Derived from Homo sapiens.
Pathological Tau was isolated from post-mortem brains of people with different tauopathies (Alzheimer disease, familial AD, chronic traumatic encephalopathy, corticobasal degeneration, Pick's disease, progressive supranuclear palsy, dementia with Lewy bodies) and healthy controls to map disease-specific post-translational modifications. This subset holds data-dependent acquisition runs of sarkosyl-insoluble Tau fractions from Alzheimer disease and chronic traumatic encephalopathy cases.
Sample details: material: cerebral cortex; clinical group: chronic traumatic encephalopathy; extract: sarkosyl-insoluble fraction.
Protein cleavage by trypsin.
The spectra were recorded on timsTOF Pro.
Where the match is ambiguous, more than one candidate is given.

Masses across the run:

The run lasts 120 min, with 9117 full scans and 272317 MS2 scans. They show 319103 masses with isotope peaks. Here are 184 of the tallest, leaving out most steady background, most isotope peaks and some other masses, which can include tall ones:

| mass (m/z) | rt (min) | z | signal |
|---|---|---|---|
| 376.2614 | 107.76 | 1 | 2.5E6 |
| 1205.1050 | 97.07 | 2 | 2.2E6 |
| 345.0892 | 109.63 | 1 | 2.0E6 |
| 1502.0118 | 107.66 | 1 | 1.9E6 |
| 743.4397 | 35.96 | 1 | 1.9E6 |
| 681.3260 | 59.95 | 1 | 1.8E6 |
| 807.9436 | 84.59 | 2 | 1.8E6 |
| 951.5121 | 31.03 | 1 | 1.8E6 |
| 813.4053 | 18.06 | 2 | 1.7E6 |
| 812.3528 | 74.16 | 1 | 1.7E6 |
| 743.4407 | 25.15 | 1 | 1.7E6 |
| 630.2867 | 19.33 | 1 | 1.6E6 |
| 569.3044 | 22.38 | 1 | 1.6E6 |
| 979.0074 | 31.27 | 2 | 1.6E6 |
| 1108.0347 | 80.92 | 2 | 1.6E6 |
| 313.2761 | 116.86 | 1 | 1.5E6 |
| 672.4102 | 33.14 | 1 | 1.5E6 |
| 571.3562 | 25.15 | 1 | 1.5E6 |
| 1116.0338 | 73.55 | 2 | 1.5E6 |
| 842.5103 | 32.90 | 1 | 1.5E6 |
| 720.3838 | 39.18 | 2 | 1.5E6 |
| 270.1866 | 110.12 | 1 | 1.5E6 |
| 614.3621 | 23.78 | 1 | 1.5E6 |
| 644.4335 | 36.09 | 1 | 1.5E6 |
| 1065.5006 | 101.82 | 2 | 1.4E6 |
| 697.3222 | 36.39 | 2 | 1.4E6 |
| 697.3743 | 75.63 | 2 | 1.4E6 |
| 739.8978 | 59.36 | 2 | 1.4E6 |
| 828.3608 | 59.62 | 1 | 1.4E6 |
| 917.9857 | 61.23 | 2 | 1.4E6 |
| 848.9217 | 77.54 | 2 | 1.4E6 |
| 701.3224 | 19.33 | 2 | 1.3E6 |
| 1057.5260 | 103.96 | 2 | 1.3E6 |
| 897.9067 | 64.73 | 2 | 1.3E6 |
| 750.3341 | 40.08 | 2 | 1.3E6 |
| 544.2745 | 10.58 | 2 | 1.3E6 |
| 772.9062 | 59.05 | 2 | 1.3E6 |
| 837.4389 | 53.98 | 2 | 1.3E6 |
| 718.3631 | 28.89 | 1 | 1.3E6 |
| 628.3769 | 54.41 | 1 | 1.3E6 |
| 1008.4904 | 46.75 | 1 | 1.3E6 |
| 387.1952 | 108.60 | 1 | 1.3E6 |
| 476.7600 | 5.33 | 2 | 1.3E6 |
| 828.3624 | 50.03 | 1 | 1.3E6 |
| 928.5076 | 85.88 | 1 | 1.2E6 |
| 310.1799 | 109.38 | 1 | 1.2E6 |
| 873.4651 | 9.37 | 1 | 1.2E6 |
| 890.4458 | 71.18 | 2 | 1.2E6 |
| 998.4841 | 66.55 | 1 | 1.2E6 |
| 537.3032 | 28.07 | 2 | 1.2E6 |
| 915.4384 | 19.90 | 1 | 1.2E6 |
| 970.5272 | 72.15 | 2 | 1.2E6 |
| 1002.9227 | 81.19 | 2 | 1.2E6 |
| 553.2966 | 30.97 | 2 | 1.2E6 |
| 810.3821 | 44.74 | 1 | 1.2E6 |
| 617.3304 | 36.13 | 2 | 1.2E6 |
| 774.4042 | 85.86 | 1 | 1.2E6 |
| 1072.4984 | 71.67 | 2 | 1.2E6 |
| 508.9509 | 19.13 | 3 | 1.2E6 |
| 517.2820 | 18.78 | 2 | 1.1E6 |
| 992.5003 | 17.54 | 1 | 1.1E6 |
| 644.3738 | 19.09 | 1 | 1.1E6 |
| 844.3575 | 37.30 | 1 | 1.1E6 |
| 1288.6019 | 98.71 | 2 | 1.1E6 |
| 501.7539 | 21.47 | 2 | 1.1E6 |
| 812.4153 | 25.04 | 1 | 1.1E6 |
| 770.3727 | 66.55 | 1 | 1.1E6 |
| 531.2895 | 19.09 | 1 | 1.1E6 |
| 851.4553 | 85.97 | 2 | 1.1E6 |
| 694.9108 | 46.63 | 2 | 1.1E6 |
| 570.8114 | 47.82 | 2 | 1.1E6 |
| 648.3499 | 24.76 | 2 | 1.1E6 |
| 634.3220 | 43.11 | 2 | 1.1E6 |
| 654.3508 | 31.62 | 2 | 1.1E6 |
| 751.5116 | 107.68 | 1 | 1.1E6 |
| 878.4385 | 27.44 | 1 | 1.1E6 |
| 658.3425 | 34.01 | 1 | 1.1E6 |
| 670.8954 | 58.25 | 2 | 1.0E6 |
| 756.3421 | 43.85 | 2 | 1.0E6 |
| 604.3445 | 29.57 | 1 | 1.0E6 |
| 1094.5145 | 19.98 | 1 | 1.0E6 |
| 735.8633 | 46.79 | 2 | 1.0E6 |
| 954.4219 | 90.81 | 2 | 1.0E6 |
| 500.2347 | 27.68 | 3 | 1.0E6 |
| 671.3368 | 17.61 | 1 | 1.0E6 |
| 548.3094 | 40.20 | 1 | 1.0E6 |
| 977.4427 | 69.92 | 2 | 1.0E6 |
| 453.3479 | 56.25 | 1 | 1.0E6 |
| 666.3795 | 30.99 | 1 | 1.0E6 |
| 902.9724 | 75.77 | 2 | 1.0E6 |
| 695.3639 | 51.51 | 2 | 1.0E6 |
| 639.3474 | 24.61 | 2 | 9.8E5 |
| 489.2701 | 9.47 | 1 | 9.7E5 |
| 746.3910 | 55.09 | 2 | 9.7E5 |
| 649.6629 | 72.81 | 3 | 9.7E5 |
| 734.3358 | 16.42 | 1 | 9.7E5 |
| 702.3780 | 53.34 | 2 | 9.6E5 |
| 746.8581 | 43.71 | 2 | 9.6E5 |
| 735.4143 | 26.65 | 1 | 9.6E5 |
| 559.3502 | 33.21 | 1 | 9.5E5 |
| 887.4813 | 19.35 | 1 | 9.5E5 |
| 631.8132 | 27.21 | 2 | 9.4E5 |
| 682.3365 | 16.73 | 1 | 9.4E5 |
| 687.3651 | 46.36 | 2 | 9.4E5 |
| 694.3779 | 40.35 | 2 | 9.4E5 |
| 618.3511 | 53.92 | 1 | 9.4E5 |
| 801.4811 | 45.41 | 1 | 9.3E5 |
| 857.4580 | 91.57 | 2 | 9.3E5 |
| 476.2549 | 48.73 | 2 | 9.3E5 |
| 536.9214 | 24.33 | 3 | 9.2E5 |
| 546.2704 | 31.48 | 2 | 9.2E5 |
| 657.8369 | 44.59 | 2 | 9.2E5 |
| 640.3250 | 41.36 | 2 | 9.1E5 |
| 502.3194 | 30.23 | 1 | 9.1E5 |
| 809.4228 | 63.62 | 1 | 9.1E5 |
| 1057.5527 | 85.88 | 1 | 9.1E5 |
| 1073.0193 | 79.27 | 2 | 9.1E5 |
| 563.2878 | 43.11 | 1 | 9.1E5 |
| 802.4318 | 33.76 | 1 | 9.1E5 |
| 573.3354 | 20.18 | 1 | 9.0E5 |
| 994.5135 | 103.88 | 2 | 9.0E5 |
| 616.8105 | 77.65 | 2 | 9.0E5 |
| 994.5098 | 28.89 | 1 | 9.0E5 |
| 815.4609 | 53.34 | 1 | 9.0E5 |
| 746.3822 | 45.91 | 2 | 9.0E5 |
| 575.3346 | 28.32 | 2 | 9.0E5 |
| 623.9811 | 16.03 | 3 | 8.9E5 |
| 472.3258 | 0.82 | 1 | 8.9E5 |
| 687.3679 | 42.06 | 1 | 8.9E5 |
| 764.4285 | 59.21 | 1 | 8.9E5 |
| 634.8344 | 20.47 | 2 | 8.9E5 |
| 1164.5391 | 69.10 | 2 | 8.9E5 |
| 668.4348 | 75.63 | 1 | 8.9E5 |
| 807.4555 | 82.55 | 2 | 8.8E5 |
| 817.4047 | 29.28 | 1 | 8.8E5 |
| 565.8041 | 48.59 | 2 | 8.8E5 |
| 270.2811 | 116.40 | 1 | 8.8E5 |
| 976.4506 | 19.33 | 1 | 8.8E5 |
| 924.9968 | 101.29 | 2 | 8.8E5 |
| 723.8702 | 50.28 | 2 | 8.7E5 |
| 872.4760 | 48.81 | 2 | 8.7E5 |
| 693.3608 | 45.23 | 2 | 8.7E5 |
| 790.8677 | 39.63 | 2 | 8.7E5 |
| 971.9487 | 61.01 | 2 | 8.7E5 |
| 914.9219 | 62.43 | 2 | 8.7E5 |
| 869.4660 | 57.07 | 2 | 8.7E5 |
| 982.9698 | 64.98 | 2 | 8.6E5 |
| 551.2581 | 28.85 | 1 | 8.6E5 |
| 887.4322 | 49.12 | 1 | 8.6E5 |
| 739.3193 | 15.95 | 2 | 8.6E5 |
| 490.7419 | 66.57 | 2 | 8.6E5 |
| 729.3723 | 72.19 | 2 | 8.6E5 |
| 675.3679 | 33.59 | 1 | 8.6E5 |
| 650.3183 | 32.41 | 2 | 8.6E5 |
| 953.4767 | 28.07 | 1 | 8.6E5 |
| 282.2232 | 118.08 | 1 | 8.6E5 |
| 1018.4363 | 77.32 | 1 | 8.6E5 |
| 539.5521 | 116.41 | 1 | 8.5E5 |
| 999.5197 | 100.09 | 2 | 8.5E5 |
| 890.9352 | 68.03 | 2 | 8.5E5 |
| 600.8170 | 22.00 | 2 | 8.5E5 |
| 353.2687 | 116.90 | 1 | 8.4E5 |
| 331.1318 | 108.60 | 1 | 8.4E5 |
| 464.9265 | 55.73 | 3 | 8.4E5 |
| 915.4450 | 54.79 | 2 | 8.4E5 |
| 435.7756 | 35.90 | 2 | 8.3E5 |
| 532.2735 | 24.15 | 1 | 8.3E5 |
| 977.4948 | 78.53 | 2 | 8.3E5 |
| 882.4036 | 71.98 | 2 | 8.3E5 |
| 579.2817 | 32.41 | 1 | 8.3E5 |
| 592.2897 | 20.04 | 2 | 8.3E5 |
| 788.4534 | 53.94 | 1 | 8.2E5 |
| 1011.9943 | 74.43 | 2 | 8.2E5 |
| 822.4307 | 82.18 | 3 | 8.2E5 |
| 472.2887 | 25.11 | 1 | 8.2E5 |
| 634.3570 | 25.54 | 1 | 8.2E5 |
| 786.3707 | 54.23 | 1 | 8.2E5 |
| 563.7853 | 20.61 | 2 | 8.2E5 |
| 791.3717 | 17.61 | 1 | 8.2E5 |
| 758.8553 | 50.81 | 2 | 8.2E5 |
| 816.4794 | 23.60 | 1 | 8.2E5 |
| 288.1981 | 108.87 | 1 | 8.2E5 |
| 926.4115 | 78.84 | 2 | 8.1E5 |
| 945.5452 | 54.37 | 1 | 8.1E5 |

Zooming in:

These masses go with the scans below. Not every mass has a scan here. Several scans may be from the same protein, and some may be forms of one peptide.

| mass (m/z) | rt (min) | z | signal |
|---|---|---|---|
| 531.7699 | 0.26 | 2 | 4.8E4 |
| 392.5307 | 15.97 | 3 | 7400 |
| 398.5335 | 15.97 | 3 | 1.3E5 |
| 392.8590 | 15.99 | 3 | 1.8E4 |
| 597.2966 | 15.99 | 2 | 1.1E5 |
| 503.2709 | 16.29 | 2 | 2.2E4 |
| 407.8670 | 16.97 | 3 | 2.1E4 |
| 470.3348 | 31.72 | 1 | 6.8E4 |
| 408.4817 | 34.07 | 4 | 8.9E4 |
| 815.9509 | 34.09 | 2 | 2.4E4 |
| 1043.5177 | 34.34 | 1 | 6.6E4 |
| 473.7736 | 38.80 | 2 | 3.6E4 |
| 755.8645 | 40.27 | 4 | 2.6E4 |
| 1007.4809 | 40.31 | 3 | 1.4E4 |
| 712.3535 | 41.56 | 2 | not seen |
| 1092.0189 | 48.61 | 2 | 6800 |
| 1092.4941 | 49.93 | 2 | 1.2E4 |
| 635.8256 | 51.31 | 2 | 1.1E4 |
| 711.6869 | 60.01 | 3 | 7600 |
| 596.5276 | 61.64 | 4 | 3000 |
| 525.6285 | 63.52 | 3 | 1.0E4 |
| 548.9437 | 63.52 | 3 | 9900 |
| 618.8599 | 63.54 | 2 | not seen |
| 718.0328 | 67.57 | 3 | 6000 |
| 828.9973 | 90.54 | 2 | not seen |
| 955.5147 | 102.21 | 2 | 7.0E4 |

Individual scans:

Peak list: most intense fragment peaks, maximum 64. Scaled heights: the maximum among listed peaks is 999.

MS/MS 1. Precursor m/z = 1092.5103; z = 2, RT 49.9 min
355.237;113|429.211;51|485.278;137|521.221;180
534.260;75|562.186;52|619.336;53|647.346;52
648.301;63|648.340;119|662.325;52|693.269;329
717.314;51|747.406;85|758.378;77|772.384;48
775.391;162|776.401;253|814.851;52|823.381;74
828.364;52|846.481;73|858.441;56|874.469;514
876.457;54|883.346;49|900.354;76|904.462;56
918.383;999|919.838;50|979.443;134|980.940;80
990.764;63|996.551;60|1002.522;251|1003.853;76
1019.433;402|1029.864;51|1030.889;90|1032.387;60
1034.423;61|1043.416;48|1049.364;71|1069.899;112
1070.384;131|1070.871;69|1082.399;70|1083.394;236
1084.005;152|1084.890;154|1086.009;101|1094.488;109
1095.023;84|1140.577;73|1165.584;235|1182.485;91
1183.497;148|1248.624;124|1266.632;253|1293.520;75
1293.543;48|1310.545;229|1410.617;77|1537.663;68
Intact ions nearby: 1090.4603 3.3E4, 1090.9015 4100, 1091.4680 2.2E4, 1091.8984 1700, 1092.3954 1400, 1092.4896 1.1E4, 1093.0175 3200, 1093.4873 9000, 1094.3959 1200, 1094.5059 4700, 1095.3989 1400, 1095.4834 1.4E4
Annotated peaks:
m/z 355.237: b3
m/z 521.221: y5
m/z 647.346: b5
m/z 693.269: y7
m/z 747.406: a6
m/z 758.378: b6-NH3
m/z 775.391: b6
m/z 874.469: b7
m/z 900.354: y9-H2O
m/z 918.383: y9
m/z 979.443: y17²⁺
m/z 1002.522: b8
m/z 1019.433: y10
m/z 1084.005: precursor-NH3²⁺
m/z 1165.584: b9
m/z 1182.485: y11
m/z 1248.624: b10-H2O
m/z 1266.632: b10
m/z 1293.520: y12-NH3
m/z 1310.545: y12
m/z 1537.663: y14
Possible identities:
1. ILQEYQVQYTPQGDSDN(+0.98)GK - 90%

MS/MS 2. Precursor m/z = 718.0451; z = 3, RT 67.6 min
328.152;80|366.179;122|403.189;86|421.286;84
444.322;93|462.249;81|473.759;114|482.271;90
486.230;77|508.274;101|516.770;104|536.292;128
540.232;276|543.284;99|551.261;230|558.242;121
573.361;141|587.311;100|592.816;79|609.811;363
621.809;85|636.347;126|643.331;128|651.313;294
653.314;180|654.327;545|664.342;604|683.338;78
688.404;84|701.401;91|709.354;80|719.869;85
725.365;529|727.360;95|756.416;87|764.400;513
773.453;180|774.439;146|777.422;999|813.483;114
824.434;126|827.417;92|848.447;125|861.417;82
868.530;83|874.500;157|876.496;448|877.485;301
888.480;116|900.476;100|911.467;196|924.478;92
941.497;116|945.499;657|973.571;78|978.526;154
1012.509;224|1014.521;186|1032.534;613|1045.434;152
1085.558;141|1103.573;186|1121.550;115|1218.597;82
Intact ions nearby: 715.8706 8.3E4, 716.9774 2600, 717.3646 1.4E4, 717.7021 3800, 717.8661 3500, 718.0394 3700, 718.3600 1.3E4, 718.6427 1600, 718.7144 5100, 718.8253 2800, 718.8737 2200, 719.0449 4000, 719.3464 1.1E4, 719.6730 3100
Annotated peaks:
m/z 643.331: b6
m/z 654.327: y5
m/z 725.365: y6
m/z 756.416: b7
m/z 824.434: y7
m/z 911.467: y8
m/z 924.478: b9-NH3
m/z 941.497: b9
m/z 1012.509: y9
Possible identities:
1. VLTAEELNAAQTSVAYGC(+71.04)IK - 90%
Probably co-isolated: NAIHDILVSSASGNSNELALK (3+, m/z 718.38): b5 551.261, y5 573.361, b6 664.342, y7 774.439, b7 777.422, b8 876.496, y8 888.480, y9 945.499, y10 1032.534, y11 1103.573

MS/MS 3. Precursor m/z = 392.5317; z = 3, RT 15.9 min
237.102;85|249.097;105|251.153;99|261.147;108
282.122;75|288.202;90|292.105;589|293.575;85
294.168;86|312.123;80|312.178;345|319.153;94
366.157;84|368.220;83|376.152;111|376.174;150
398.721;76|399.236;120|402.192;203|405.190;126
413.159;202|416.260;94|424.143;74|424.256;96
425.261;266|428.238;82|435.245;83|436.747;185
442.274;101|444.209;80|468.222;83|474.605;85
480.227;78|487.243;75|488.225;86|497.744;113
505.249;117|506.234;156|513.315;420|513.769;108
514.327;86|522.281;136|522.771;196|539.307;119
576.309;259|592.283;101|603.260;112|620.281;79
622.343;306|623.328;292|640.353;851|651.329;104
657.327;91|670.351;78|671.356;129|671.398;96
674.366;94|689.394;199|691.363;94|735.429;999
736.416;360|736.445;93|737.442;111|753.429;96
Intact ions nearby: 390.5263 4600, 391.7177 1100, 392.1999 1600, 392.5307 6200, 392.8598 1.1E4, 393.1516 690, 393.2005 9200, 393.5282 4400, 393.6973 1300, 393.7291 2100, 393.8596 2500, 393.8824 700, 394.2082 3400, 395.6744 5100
Annotated peaks: -
Possible identities: none found

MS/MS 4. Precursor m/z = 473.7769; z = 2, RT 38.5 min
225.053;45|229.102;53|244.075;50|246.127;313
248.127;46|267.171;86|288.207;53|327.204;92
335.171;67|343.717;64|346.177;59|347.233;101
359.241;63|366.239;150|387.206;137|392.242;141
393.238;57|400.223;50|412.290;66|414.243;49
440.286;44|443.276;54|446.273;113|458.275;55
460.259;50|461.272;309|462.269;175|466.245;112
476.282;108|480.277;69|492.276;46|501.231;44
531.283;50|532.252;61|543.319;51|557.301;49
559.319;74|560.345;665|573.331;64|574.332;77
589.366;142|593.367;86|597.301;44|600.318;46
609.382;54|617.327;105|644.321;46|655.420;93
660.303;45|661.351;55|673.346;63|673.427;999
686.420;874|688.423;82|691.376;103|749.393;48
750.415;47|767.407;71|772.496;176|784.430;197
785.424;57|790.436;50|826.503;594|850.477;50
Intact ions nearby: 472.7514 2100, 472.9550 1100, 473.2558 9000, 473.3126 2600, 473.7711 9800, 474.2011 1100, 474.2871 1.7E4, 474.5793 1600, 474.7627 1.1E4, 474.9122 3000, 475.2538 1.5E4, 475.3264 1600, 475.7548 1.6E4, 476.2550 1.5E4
Annotated peaks:
m/z 246.127: a2
m/z 327.204: int. LVN
m/z 347.233: y3
m/z 387.206: b3
m/z 440.286: int. LVNL
m/z 461.272: y4
m/z 543.319: y5-NH3
m/z 560.345: y5
m/z 600.318: b5
m/z 655.420: y6-H2O
m/z 673.427: y6
m/z 772.496: y7
Possible identities:
1. C(+71.04)VLVNLSK - 99%

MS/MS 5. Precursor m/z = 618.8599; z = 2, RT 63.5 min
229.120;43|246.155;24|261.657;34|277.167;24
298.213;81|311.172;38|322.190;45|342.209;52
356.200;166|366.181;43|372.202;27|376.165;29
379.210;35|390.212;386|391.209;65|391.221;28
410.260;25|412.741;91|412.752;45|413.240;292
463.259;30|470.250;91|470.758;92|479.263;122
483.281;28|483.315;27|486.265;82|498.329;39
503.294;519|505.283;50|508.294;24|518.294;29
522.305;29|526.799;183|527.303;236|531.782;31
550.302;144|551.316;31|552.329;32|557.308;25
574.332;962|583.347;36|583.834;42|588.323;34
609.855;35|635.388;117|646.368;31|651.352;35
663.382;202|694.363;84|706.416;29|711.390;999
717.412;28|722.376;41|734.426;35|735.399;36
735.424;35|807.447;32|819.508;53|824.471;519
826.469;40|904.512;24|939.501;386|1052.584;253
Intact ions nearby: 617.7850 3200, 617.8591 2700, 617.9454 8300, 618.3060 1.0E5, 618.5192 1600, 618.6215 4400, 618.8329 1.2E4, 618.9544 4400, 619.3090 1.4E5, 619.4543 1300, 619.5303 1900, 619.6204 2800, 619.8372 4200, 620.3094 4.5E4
Annotated peaks:
m/z 229.120: int. LD
m/z 246.155: y2
m/z 298.213: b3
m/z 322.190: int. LHA
m/z 356.200: y7²⁺
m/z 366.181: int. DLH
m/z 372.202: y4-H2O
m/z 379.210: int. HALG
m/z 390.212: y4
m/z 412.741: y8²⁺
m/z 413.240: b4
m/z 470.250: y9²⁺
m/z 479.263: int. LDLH
m/z 486.265: y5-NH3
m/z 503.294: y5
m/z 526.799: y10²⁺
m/z 527.303: y10²⁺ isotope
m/z 557.308: y6-NH3
m/z 574.332: y6
m/z 609.855: precursor-H2O²⁺
m/z 635.388: a6
m/z 663.382: b6
m/z 694.363: y7-NH3
m/z 711.390: y7
m/z 734.426: b7
m/z 807.447: y8-NH3
m/z 824.471: y8
m/z 939.501: y9
m/z 1052.584: y10
Possible identities:
1. ALLDLHALGSAR - 99%

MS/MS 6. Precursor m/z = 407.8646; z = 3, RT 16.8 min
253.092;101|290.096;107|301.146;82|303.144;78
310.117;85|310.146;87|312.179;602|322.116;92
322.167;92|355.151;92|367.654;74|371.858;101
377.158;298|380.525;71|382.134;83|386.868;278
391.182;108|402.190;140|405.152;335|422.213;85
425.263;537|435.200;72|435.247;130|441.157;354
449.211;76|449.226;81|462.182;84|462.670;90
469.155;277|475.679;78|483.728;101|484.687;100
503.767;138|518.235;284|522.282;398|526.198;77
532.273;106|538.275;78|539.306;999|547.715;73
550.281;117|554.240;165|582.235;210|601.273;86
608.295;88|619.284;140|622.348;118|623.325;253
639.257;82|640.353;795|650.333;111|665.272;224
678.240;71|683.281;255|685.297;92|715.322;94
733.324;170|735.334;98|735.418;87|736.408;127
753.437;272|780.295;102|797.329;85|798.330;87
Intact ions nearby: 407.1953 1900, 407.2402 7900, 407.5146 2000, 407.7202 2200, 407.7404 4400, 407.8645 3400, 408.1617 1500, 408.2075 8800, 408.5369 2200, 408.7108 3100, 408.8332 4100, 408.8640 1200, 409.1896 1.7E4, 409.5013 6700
Annotated peaks:
m/z 253.092: int. DH
m/z 310.117: int. GDH
m/z 312.179: y2
m/z 402.190: precursor-NH3³⁺
m/z 425.263: y3
m/z 441.157: a4
m/z 469.155: b4
m/z 522.282: y4-NH3
m/z 539.306: y4
m/z 554.240: a5
m/z 582.235: b5
m/z 622.348: y5-H2O
m/z 623.325: y5-NH3
m/z 640.353: y5
m/z 665.272: b6-H2O
m/z 683.281: b6
m/z 736.408: y6-NH3
m/z 753.437: y6
m/z 780.295: b7-NH3
m/z 797.329: b7
m/z 798.330: b7 isotope
Possible identities:
1. (+27.99)-MGDHLTNLHR - 85%

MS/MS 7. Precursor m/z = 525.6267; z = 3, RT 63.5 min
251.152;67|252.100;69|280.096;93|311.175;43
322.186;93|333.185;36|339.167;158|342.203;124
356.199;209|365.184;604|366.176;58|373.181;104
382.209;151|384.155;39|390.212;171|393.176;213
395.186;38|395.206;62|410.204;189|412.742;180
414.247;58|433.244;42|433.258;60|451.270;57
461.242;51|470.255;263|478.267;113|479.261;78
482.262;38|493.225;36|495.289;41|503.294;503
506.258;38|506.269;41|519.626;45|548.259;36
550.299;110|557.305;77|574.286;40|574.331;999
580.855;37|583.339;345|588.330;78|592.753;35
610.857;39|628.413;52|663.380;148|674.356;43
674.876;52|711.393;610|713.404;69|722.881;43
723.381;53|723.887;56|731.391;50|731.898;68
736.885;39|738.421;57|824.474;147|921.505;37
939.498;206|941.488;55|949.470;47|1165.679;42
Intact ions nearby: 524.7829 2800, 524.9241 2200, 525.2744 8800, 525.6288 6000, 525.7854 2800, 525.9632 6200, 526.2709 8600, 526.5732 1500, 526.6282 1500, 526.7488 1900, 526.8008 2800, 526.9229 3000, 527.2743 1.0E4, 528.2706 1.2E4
Annotated peaks:
m/z 251.152: int. LH
m/z 311.175: a3
m/z 322.186: int. LHA
m/z 333.185: y3
m/z 339.167: b3
m/z 342.203: int. LLD
m/z 356.199: y7²⁺
m/z 366.176: int. DLH
m/z 373.181: y4-NH3
m/z 382.209: a4
m/z 390.212: y4
m/z 393.176: b4-NH3
m/z 410.204: b4
m/z 412.742: y8²⁺
m/z 470.255: y9²⁺
m/z 479.261: int. LDLH
m/z 503.294: y5
m/z 506.258: b5-NH3
m/z 519.626: precursor-H2O³⁺
m/z 557.305: y6-NH3
m/z 574.331: y6
m/z 583.339: y11²⁺
m/z 711.393: y7
m/z 722.881: y14-NH3²⁺
m/z 723.381: y14-NH3²⁺ isotope
m/z 723.887: y14-NH3²⁺ 2nd isotope
m/z 731.391: y14²⁺
m/z 731.898: y14²⁺ isotope
m/z 824.474: y8
m/z 939.498: y9
m/z 1165.679: y11
Possible identities:
1. LN(-17.03)QALLDLHALGSAR - 45%
2. LNQ(-17.03)ALLDLHALGSAR - 30%
The site of the modification is ambiguous.

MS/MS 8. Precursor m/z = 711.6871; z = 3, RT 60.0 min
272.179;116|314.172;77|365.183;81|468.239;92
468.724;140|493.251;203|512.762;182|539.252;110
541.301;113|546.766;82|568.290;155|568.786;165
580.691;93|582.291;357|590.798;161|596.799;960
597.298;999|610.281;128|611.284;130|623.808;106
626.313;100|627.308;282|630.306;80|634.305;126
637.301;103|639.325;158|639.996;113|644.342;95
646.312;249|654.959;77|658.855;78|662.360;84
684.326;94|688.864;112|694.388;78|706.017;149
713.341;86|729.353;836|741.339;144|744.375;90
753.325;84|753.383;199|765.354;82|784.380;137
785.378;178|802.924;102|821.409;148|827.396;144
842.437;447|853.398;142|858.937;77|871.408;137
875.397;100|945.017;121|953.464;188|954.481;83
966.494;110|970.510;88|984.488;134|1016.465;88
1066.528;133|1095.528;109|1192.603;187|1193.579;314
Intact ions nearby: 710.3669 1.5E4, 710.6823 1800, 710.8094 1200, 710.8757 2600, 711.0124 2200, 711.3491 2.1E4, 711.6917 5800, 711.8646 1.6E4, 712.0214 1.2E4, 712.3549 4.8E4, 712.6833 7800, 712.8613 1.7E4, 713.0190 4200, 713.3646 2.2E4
Annotated peaks:
m/z 314.172: int. EAL
m/z 596.799: y10²⁺
m/z 597.298: y10²⁺ isotope
m/z 610.281: b6-NH3
m/z 611.284: b6-NH3 isotope
m/z 626.313: y4
m/z 627.308: b6
m/z 644.342: y11-H2O²⁺
m/z 688.864: y12²⁺
m/z 741.339: y5
m/z 744.375: y13-H2O²⁺
m/z 753.383: y13²⁺
m/z 802.924: y14²⁺
m/z 827.396: b8
m/z 966.494: y17²⁺
m/z 1066.528: precursor²⁺
m/z 1095.528: y9
m/z 1192.603: y10
Possible identities:
1. AEAQQVEALPGPSLDQWHR as its M+1 isotope - 90%

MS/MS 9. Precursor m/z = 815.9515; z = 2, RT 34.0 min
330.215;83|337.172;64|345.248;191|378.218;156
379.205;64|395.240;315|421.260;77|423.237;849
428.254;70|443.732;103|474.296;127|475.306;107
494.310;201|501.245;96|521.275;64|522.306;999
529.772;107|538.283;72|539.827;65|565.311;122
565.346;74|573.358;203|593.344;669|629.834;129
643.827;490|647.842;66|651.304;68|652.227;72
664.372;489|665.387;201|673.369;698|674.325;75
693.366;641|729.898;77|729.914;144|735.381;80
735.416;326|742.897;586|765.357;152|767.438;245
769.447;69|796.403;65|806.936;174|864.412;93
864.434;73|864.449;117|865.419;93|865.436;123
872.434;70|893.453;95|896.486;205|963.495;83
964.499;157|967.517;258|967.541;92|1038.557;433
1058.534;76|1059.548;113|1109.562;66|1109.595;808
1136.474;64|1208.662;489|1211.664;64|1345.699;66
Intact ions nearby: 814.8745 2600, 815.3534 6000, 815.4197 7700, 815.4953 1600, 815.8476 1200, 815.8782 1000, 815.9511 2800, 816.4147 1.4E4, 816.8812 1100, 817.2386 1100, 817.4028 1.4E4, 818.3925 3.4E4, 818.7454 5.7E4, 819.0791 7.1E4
Annotated peaks:
m/z 345.248: y3
m/z 395.240: a4
m/z 423.237: b4
m/z 474.296: y4
m/z 494.310: a5
m/z 522.306: b5
m/z 529.772: b11²⁺
m/z 565.346: a6
m/z 573.358: y5
m/z 593.344: b6
m/z 643.827: b13²⁺
m/z 664.372: b7
m/z 673.369: y13²⁺
m/z 693.366: b14²⁺
m/z 729.914: y14²⁺
m/z 735.416: b8
m/z 742.897: b15²⁺
m/z 767.438: y7
m/z 806.936: precursor-H2O²⁺
m/z 864.449: b9
m/z 896.486: y8
m/z 967.517: y9
m/z 1038.557: y10
m/z 1058.534: b11
m/z 1109.595: y11
m/z 1208.662: y12
m/z 1345.699: y13
Possible identities:
1. TALHVAAAEGHVEVVK - 99%

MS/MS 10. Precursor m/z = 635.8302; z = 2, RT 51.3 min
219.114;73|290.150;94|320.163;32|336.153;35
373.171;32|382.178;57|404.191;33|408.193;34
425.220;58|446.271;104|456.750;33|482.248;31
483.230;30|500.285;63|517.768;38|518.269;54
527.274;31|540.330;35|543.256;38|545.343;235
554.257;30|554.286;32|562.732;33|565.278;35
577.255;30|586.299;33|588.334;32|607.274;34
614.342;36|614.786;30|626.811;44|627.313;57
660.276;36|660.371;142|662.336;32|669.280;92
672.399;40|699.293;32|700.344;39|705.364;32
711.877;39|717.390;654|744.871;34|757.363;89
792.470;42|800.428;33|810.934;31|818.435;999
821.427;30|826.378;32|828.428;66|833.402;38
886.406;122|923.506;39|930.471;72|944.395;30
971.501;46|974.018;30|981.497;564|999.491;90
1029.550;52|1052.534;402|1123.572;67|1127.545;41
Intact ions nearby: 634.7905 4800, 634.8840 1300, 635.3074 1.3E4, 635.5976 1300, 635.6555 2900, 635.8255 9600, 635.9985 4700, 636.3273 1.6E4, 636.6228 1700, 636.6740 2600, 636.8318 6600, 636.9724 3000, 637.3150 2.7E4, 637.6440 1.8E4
Annotated peaks:
m/z 219.114: b2
m/z 290.150: b3
m/z 336.153: int. AYT
m/z 373.171: int. TGDV
m/z 446.271: y4
m/z 482.248: y9-H2O²⁺
m/z 517.768: y10-H2O²⁺
m/z 545.343: y5
m/z 554.257: b5
m/z 626.811: precursor-H2O²⁺
m/z 627.313: precursor-NH3²⁺
m/z 660.371: y6
m/z 717.390: y7
m/z 800.428: y8-H2O
m/z 818.435: y8
m/z 981.497: y9
m/z 1052.534: y10
m/z 1123.572: y11
Possible identities:
1. FAAYTGDVSALR - 99%

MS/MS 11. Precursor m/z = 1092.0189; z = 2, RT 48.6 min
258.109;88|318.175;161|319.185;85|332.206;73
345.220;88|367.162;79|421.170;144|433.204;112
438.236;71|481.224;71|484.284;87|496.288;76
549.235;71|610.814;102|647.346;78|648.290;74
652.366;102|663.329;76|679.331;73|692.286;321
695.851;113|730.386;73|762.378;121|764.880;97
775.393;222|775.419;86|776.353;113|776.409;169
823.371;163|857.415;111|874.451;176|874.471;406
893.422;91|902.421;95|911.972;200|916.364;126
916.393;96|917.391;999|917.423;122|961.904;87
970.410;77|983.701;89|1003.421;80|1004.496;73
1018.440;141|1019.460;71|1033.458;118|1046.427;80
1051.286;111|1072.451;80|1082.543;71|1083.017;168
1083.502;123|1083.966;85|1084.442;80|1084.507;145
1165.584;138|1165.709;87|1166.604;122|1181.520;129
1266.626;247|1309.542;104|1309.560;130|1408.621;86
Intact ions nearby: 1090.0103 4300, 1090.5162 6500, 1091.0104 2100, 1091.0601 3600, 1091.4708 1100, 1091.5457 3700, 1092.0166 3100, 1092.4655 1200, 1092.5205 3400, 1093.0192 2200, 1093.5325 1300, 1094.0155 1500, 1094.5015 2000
Relative to scan 1, the neutral mass is about 0.98 Da lighter. Shared peaks include scan 1's b5, b6, b7, b9 and b10. Moved by the same mass: that scan's y7 to 692.286, y9 to 917.391, y10 to 1018.440, y11 to 1181.520, y12 to 1309.560.
Annotated peaks:
m/z 258.109: int. QE
m/z 318.175: y3
m/z 421.170: int. QEY
m/z 433.204: y4
m/z 484.284: b4
m/z 647.346: b5
m/z 692.286: y7
m/z 775.393: b6
m/z 874.471: b7
m/z 917.391: y9
m/z 970.410: y17-NH3²⁺
m/z 1018.440: y10
m/z 1083.017: precursor-H2O²⁺
m/z 1083.502: precursor-NH3²⁺
m/z 1165.584: b9
m/z 1181.520: y11
m/z 1266.626: b10
m/z 1309.560: y12
m/z 1408.621: y13
Possible identities:
1. ILQEYQVQYTPQGDSDNGK - 99%

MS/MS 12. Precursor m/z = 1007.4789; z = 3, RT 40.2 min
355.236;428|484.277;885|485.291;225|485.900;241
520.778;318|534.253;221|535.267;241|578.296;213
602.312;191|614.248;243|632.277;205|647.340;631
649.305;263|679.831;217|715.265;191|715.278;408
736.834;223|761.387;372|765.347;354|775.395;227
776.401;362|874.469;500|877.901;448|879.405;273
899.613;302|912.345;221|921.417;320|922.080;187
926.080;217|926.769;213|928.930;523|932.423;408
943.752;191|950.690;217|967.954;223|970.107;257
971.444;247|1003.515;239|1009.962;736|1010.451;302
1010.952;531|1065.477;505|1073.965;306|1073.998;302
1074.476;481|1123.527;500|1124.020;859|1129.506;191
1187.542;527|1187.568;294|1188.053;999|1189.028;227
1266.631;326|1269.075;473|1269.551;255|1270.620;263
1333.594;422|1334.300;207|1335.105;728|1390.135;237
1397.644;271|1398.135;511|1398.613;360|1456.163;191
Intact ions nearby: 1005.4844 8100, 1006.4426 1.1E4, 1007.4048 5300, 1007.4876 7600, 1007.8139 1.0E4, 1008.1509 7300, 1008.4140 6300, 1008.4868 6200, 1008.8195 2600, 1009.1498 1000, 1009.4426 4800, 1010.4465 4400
Relative to scan 1, this peptide measures about 836.41 Da heavier. Shared peaks include that scan's b3, b5, b6, b7 and b10. Moved by the same mass, divided by the ion's charge: scan 1's y17²⁺ to 1397.644 (y24²⁺ here).
Annotated peaks:
m/z 355.236: b3
m/z 484.277: b4
m/z 520.778: y9²⁺
m/z 534.253: int. LQEY
m/z 578.296: y10²⁺
m/z 647.340: b5
m/z 736.834: y13²⁺
m/z 765.347: y14²⁺
m/z 775.395: b6
m/z 874.469: b7
m/z 877.901: y16²⁺
m/z 1009.962: y18²⁺
m/z 1065.477: y19-NH3²⁺
m/z 1073.998: y19²⁺
m/z 1123.527: y20²⁺
m/z 1124.020: y20²⁺ isotope
m/z 1187.542: y21²⁺
m/z 1188.053: y21²⁺ isotope
m/z 1266.631: b10
m/z 1269.075: b22²⁺
m/z 1270.620: y11
m/z 1333.594: y23²⁺
m/z 1397.644: y24²⁺
m/z 1398.135: y24²⁺ isotope
Possible identities:
1. ILQEYQVQYTPQGDSDN(+0.98)GKENQTVHK - 85%

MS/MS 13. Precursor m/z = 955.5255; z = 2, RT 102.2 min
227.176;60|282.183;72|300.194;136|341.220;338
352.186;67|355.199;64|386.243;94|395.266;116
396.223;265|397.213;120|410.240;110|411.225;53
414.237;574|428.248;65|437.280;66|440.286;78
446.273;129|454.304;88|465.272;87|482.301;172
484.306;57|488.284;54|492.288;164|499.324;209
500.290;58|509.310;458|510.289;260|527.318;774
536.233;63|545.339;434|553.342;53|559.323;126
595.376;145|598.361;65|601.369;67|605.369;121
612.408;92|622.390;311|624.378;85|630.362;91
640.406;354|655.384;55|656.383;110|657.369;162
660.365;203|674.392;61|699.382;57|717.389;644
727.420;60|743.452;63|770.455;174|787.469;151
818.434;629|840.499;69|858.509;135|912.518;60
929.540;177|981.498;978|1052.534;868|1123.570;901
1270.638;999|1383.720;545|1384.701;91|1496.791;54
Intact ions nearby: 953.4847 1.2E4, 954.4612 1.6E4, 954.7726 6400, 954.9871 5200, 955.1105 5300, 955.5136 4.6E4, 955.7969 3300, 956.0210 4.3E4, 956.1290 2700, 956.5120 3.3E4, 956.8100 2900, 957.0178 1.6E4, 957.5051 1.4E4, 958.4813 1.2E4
Relative to scan 10, this peptide measures about 639.39 Da heavier. The peaks in common include scan 10's y4, y5, y6, y7, y8, y9, y10 and y11. Shifted by that mass: that scan's b2 to 858.509 (b8 here), b3 to 929.540 (b9 here).
Annotated peaks:
m/z 227.176: int. LL
m/z 282.183: b3-H2O
m/z 300.194: b3
m/z 341.220: int. INL
m/z 396.223: b4-H2O
m/z 397.213: b4-NH3
m/z 414.237: b4
m/z 440.286: int. VINL
m/z 446.273: y4
m/z 454.304: int. INLL
m/z 488.284: int. NLLF
m/z 499.324: a5
m/z 509.310: b5-H2O
m/z 510.289: b5-NH3
m/z 527.318: b5
m/z 545.339: y5
m/z 612.408: a6
m/z 622.390: b6-H2O
m/z 640.406: b6
m/z 660.365: y6
m/z 699.382: y7-H2O
m/z 717.389: y7
m/z 787.469: b7
m/z 818.434: y8
m/z 840.499: b8-H2O
m/z 858.509: b8
m/z 912.518: b9-NH3
m/z 929.540: b9
m/z 981.498: y9
m/z 1052.534: y10
m/z 1123.570: y11
m/z 1270.638: y12
m/z 1383.720: y13
m/z 1496.791: y14
Possible identities:
1. SVINLLFAAYTGDVSALR - 99%

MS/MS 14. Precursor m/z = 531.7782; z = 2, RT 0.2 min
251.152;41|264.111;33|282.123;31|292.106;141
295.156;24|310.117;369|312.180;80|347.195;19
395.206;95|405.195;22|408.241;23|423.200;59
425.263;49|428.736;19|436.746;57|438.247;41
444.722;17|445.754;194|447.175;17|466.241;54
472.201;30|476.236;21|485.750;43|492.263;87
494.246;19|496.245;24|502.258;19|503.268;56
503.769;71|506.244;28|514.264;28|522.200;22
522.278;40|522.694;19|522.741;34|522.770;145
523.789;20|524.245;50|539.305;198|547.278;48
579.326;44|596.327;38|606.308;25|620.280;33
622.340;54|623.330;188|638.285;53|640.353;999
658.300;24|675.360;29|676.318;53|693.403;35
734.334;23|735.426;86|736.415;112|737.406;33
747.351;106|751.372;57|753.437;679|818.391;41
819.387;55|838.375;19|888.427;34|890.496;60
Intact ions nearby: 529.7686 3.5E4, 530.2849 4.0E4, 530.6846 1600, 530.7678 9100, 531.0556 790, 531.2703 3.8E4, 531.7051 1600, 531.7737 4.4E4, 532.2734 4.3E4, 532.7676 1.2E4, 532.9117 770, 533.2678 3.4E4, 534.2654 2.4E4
Relative to scan 6, the neutral mass is about 159.03 Da lighter. The peaks in common include that scan's y2, y3, y4, y5 and y6. Moved by the same mass: that scan's b4 to 310.117 (b3 here), b5 to 423.200 (b4 here), b6 to 524.245 (b5 here), b7 to 638.285 (b6 here).
Annotated peaks:
m/z 251.152: int. HL
m/z 282.123: a3
m/z 292.106: b3-H2O
m/z 295.156: y2-NH3
m/z 310.117: b3
m/z 312.180: y2
m/z 395.206: a4
m/z 405.195: b4-H2O
m/z 408.241: y3-NH3
m/z 423.200: b4
m/z 425.263: y3
m/z 436.746: y7-H2O²⁺
m/z 444.722: b8²⁺
m/z 445.754: y7²⁺
m/z 466.241: int. HLTN
m/z 503.268: y8²⁺
m/z 506.244: b5-H2O
m/z 522.278: y4-NH3
m/z 522.770: precursor-H2O²⁺
m/z 524.245: b5
m/z 539.305: y4
m/z 620.280: b6-H2O
m/z 622.340: y5-H2O
m/z 623.330: y5-NH3
m/z 638.285: b6
m/z 640.353: y5
m/z 734.334: b7-NH3
m/z 735.426: y6-H2O
m/z 736.415: y6-NH3
m/z 751.372: b7
m/z 753.437: y6
m/z 888.427: b8
m/z 890.496: y7
Possible identities:
1. GDHLTNLHR - 99%

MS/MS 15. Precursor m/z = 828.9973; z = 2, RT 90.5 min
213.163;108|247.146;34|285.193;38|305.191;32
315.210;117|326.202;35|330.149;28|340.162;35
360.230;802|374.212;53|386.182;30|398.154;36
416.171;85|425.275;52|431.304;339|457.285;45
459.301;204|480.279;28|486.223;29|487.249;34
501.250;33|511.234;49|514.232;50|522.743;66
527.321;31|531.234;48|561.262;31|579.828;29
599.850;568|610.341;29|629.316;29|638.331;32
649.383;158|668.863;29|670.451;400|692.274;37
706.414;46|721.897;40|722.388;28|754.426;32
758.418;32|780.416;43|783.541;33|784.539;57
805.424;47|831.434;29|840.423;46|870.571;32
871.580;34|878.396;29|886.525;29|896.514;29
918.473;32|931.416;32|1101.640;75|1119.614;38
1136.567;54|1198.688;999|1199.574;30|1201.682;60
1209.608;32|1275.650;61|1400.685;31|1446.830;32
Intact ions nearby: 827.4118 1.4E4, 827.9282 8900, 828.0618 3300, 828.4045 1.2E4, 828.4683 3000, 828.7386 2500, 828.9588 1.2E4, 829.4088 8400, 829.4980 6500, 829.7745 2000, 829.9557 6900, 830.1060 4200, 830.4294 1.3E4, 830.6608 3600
Annotated peaks:
m/z 213.163: b2
m/z 247.146: int. VF
m/z 360.230: b3
m/z 425.275: int. IPLT
m/z 431.304: a4
m/z 459.301: b4
m/z 599.850: y11²⁺
m/z 649.383: y12²⁺
m/z 670.451: y6
m/z 783.541: y7
m/z 870.571: y8
m/z 871.580: y8 isotope
m/z 1101.640: y10
m/z 1198.688: y11
Possible identities:
1. IVFVPGC(+71.04)SIPLTIVK - 99%

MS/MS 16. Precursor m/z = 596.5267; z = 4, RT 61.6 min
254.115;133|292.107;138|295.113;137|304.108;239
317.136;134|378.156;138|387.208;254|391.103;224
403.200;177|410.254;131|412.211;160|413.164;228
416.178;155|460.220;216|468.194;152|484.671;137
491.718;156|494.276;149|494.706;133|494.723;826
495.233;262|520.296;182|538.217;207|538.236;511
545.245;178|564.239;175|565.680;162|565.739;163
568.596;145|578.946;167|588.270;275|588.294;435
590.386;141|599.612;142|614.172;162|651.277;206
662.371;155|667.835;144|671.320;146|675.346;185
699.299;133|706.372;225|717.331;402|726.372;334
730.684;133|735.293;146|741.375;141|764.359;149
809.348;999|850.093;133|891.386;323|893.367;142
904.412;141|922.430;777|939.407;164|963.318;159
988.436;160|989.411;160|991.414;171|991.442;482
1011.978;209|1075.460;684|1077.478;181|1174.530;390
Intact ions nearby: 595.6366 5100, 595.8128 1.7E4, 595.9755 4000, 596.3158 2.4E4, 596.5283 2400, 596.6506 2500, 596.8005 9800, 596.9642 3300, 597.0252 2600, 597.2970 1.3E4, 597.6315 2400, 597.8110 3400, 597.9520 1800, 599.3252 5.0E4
Annotated peaks:
m/z 387.208: int. C(+71.04)LV
m/z 494.723: y7²⁺
m/z 538.236: y8²⁺
m/z 588.294: y4
m/z 717.331: y5
m/z 809.348: b8
m/z 891.386: y6
m/z 904.412: b9-H2O
m/z 922.430: b9
m/z 988.436: y7
m/z 1011.978: y16-H2O²⁺
m/z 1075.460: y8
m/z 1174.530: y9
Possible identities:
1. SASPHDVDLC(+71.04)LVSPC(+71.04)EFEHR - 90%

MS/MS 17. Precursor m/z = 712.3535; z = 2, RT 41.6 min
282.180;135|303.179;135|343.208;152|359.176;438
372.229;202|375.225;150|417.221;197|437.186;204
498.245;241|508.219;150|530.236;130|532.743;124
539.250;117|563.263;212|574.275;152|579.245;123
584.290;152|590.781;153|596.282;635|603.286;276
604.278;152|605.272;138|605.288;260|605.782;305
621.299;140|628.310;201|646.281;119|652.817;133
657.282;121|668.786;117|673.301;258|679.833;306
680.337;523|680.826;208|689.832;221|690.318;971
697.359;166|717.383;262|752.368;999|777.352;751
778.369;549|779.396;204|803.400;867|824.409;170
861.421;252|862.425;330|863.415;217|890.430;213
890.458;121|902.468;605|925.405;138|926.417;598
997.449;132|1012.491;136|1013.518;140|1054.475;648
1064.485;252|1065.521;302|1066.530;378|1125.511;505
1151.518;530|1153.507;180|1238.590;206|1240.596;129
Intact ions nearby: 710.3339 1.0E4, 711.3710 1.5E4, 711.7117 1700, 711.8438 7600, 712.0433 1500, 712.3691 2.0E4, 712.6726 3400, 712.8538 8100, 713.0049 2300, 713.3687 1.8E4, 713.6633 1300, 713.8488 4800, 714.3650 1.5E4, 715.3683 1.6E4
Annotated peaks:
m/z 303.179: y2
m/z 359.176: b3
m/z 437.186: int. C(+71.04)YV
m/z 603.286: y5
m/z 621.299: b5
m/z 673.301: y6-NH3
m/z 690.318: y6
m/z 803.400: y7
m/z 902.468: y8
m/z 1065.521: y9
m/z 1066.530: y9 isotope
Possible identities:
1. ALC(+71.04)YVISGQDQR - 99%

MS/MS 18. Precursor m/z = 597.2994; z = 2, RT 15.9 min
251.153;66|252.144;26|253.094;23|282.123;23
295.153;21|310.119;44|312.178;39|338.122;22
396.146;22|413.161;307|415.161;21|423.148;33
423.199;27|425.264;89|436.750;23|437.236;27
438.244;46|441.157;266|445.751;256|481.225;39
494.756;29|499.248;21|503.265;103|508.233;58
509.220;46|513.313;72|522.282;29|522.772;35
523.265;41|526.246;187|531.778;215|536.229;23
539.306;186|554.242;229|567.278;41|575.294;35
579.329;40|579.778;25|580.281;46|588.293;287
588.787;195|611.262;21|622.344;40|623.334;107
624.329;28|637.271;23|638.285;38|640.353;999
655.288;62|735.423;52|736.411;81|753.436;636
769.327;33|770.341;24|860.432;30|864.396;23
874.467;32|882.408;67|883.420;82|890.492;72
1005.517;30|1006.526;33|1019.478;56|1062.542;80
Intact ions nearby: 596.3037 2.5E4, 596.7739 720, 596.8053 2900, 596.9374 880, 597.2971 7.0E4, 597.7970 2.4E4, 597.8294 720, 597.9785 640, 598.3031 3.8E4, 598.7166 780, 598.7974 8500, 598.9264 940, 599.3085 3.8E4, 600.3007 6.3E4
Compared with scan 6, the neutral mass is about 27.99 Da lighter. Recurring here: that scan's y2, y3, y4, y5 and y6. Moved by the same mass: that scan's b4 to 441.157, b5 to 554.242, b6 to 655.288, b7 to 769.327.
Annotated peaks:
m/z 253.094: int. DH
m/z 295.153: y2-NH3
m/z 312.178: y2
m/z 413.161: a4
m/z 423.148: b4-H2O
m/z 423.199: int. GDHL
m/z 425.264: y3
m/z 436.750: y7-H2O²⁺
m/z 437.236: y7-NH3²⁺
m/z 441.157: b4
m/z 445.751: y7²⁺
m/z 494.756: y8-NH3²⁺
m/z 503.265: y8²⁺
m/z 522.282: y4-NH3
m/z 522.772: y9-H2O²⁺
m/z 523.265: y9-NH3²⁺
m/z 526.246: a5
m/z 531.778: y9²⁺
m/z 536.229: b5-H2O
m/z 539.306: y4
m/z 554.242: b5
m/z 588.293: precursor-H2O²⁺
m/z 588.787: precursor-NH3²⁺
m/z 622.344: y5-H2O
m/z 623.334: y5-NH3
m/z 637.271: b6-H2O
m/z 640.353: y5
m/z 655.288: b6
m/z 735.423: y6-H2O
m/z 736.411: y6-NH3
m/z 753.436: y6
m/z 769.327: b7
m/z 864.396: b8-H2O
m/z 882.408: b8
m/z 890.492: y7
m/z 1005.517: y8
m/z 1006.526: y8 isotope
m/z 1019.478: b9
m/z 1062.542: y9
Possible identities:
1. MGDHLTNLHR - 99%

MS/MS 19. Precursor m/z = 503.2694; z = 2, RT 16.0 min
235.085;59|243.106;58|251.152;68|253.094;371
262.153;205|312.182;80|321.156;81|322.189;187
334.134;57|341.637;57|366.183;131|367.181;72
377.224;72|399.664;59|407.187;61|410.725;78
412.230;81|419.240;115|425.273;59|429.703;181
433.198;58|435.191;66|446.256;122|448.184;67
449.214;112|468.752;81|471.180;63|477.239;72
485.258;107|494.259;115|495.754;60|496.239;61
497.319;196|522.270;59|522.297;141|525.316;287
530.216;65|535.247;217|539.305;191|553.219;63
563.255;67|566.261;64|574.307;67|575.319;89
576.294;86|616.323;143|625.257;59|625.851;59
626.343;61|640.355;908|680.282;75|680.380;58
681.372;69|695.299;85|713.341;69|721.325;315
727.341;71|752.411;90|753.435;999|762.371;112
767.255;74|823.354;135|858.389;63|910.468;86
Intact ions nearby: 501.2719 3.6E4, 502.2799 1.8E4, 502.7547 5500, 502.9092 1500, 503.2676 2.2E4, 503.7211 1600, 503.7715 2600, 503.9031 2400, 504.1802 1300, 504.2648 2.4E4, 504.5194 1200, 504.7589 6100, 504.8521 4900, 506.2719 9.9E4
Relative to scan 14, this peptide measures about 57.02 Da lighter. Recurring here: scan 14's y2, y4, y5 and y6. Moved by the same mass: that scan's b3 to 253.094 (b2 here), b4 to 366.183 (b3 here).
Annotated peaks:
m/z 235.085: b2-H2O
m/z 253.094: b2
m/z 312.182: y2
m/z 366.183: b3
m/z 377.224: y6²⁺
m/z 449.214: b4-H2O
m/z 494.259: precursor-H2O²⁺
m/z 522.270: y4-NH3
m/z 539.305: y4
m/z 563.255: b5-H2O
m/z 640.355: y5
m/z 753.435: y6
Possible identities:
1. DHLTNLHR - 90%

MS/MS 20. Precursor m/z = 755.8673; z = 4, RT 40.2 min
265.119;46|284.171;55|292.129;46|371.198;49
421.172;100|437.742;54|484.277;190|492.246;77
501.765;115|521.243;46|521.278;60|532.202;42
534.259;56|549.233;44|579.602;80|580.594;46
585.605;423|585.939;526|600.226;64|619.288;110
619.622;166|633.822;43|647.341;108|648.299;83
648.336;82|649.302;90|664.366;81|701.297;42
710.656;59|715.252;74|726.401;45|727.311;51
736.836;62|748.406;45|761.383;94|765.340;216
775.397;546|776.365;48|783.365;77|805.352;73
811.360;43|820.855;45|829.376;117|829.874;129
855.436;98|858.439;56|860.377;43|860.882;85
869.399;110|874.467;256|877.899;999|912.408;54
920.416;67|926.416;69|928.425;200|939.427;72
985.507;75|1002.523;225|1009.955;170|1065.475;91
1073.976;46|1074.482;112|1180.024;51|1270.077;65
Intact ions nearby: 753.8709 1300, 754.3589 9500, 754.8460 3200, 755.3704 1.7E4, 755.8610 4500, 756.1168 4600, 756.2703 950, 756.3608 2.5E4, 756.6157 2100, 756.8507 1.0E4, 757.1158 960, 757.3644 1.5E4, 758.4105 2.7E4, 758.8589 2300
Same neutral mass as scan 12, in a different charge state and at about the same time. Recurring here: scan 12's b5, b6, b7, y13²⁺, y14²⁺, y16²⁺, y18²⁺ and y19²⁺.
Annotated peaks:
m/z 265.119: int. YT
m/z 284.171: y2
m/z 292.129: int. YQ
m/z 421.172: int. QEY
m/z 484.277: b4
m/z 492.246: int. VQYT
m/z 534.259: int. LQEY
m/z 549.233: int. QEYQ
m/z 585.605: y16³⁺
m/z 585.939: y16³⁺ isotope
m/z 600.226: int. PQGDSD
m/z 619.288: y17³⁺
m/z 619.622: y17³⁺ isotope
m/z 647.341: b5
m/z 736.836: y13²⁺
m/z 765.340: y14²⁺
m/z 775.397: b6
m/z 820.855: y15-NH3²⁺
m/z 829.376: y15²⁺
m/z 829.874: y15²⁺ isotope
m/z 855.436: y7
m/z 869.399: y16-NH3²⁺
m/z 874.467: b7
m/z 877.899: y16²⁺
m/z 928.425: y17²⁺
m/z 985.507: b8-NH3
m/z 1002.523: b8
m/z 1009.955: y18²⁺
m/z 1065.475: y19-NH3²⁺
m/z 1073.976: y19²⁺
m/z 1074.482: y19²⁺ isotope
Possible identities:
1. ILQEYQVQYTPQGDSDN(+0.98)GKENQTVHK - 95%

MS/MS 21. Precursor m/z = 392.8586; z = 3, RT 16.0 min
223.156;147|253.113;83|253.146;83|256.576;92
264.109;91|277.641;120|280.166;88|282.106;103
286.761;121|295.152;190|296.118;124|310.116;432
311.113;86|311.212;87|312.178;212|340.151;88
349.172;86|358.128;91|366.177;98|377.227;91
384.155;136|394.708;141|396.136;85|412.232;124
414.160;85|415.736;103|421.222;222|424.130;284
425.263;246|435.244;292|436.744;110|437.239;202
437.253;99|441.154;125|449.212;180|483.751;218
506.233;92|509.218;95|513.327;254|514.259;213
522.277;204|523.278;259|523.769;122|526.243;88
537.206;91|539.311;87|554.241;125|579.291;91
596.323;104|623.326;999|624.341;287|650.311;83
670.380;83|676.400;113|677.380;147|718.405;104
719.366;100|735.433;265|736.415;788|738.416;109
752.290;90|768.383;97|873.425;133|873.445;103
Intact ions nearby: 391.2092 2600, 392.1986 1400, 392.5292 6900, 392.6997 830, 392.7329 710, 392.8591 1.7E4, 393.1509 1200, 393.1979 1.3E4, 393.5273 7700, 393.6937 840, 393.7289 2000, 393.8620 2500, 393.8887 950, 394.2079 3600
Annotated peaks: -
Possible identities: unidentified

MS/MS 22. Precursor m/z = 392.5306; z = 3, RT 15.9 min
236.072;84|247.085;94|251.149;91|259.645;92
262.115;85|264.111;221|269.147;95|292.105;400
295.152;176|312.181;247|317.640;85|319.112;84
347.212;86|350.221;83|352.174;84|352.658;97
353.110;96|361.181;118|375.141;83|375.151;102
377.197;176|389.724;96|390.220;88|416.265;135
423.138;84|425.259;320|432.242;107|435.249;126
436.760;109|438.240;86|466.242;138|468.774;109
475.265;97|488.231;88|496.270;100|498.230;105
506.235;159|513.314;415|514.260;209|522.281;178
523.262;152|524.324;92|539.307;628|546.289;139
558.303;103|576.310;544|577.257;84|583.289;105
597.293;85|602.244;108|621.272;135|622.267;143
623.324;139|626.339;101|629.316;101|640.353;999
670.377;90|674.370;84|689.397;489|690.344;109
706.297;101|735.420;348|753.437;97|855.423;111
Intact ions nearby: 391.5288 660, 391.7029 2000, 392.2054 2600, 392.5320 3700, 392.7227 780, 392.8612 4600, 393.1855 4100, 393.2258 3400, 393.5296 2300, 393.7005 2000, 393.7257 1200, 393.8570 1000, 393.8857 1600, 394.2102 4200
Compared with scan 18, the neutral mass is about 18.01 Da lighter. Recurring here: scan 18's y2, y3, y4, y5 and y6. Shifted by that mass: that scan's b4 to 423.138.
Annotated peaks:
m/z 292.105: int. GD(-18.01)H
m/z 295.152: y2-NH3
m/z 312.181: y2
m/z 423.138: b4
m/z 425.259: y3
m/z 466.242: int. HLTN
m/z 514.260: y9-NH3²⁺
m/z 522.281: y4-NH3
m/z 539.307: y4
m/z 623.324: y5-NH3
m/z 640.353: y5
m/z 735.420: y6-H2O
m/z 753.437: y6
Possible identities:
1. MGD(-18.01)HLTNLHR - 85%

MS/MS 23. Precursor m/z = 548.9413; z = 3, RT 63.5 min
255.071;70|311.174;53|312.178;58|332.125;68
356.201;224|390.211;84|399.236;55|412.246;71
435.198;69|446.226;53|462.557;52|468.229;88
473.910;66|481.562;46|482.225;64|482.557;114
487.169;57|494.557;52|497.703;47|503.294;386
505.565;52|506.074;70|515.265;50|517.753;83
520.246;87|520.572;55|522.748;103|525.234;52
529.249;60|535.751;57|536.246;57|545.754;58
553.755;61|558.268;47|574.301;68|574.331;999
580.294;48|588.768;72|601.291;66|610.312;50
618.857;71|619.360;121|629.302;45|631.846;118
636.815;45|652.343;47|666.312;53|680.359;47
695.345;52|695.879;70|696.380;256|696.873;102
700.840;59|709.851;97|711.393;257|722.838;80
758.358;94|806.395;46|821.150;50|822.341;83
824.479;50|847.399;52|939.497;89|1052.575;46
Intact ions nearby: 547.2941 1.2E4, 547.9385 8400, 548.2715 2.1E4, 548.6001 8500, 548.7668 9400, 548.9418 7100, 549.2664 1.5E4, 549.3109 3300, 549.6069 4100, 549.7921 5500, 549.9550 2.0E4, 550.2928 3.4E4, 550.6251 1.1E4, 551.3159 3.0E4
Annotated peaks: -
Possible identities: unknown

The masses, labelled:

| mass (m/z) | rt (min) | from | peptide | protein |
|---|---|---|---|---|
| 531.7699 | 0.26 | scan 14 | GDHLTNLHR | FTL |
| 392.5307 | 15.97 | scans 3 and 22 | MGD(-18.01)HLTNLHR | FTL |
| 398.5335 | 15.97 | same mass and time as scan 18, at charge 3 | MGDHLTNLHR | FTL |
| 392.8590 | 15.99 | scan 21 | unknown | - |
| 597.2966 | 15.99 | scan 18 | MGDHLTNLHR | FTL |
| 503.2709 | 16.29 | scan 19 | DHLTNLHR | FTL |
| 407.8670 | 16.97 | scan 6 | (+27.99)-MGDHLTNLHR | FTL |
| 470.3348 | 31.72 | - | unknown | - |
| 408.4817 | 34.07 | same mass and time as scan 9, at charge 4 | TALHVAAAEGHVEVVK | GLS |
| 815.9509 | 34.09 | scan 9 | TALHVAAAEGHVEVVK | GLS |
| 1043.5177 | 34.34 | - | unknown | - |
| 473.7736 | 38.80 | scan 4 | C(+71.04)VLVNLSK | NUDCD3 |
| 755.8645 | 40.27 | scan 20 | ILQEYQVQYTPQGDSDN(+0.98)GKENQTVHK | GLS |
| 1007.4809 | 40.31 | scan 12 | ILQEYQVQYTPQGDSDN(+0.98)GKENQTVHK | GLS |
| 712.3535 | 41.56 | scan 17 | ALC(+71.04)YVISGQDQR | MAP1S |
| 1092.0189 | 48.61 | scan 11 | ILQEYQVQYTPQGDSDNGK | GLS |
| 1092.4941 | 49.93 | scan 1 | ILQEYQVQYTPQGDSDN(+0.98)GK | GLS |
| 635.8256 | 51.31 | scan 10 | FAAYTGDVSALR | GLS |
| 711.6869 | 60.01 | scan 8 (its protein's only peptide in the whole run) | AEAQQVEALPGPSLDQWHR as its M+1 isotope | ARL6IP4 (rests on one peptide) |
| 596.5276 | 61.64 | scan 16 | SASPHDVDLC(+71.04)LVSPC(+71.04)EFEHR | MAP1S |
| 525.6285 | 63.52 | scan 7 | LN(-17.03)QALLDLHALGSAR (only a guess) | FTL, if the peptide is right |
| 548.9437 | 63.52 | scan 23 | unknown | - |
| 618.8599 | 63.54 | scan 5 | ALLDLHALGSAR | FTL |
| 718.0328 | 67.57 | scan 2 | VLTAEELNAAQTSVAYGC(+71.04)IK | RARS1 |
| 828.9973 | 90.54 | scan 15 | IVFVPGC(+71.04)SIPLTIVK | RARS1 |
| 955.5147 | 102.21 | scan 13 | SVINLLFAAYTGDVSALR | GLS |

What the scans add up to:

- Scans 1, 9, 10, 11, 12, 13 and 20: 5 peptides of Glutaminase kidney isoform, mitochondrial (GLS, O94925). These scans cover residues 553-570, 588-603 and 638-663 of its 669 residues.
- Scans 2 and 15: 2 peptides of Arginine--tRNA ligase, cytoplasmic (RARS1, P54136). These scans cover residues 363-377 and 485-504 of its 660 residues.
- Scans 5, 6, 14, 18, 19 and 22: 4 peptides of Ferritin light chain (FTL, P02792). These scans cover residues 110-121 and 145-154 of its 175 residues. Scan 7 may belong here too.
- Scans 16 and 17: 2 peptides of Microtubule-associated protein 1S (MAP1S, Q66K74). These scans cover residues 729-748 and 973-984 of its 1059 residues.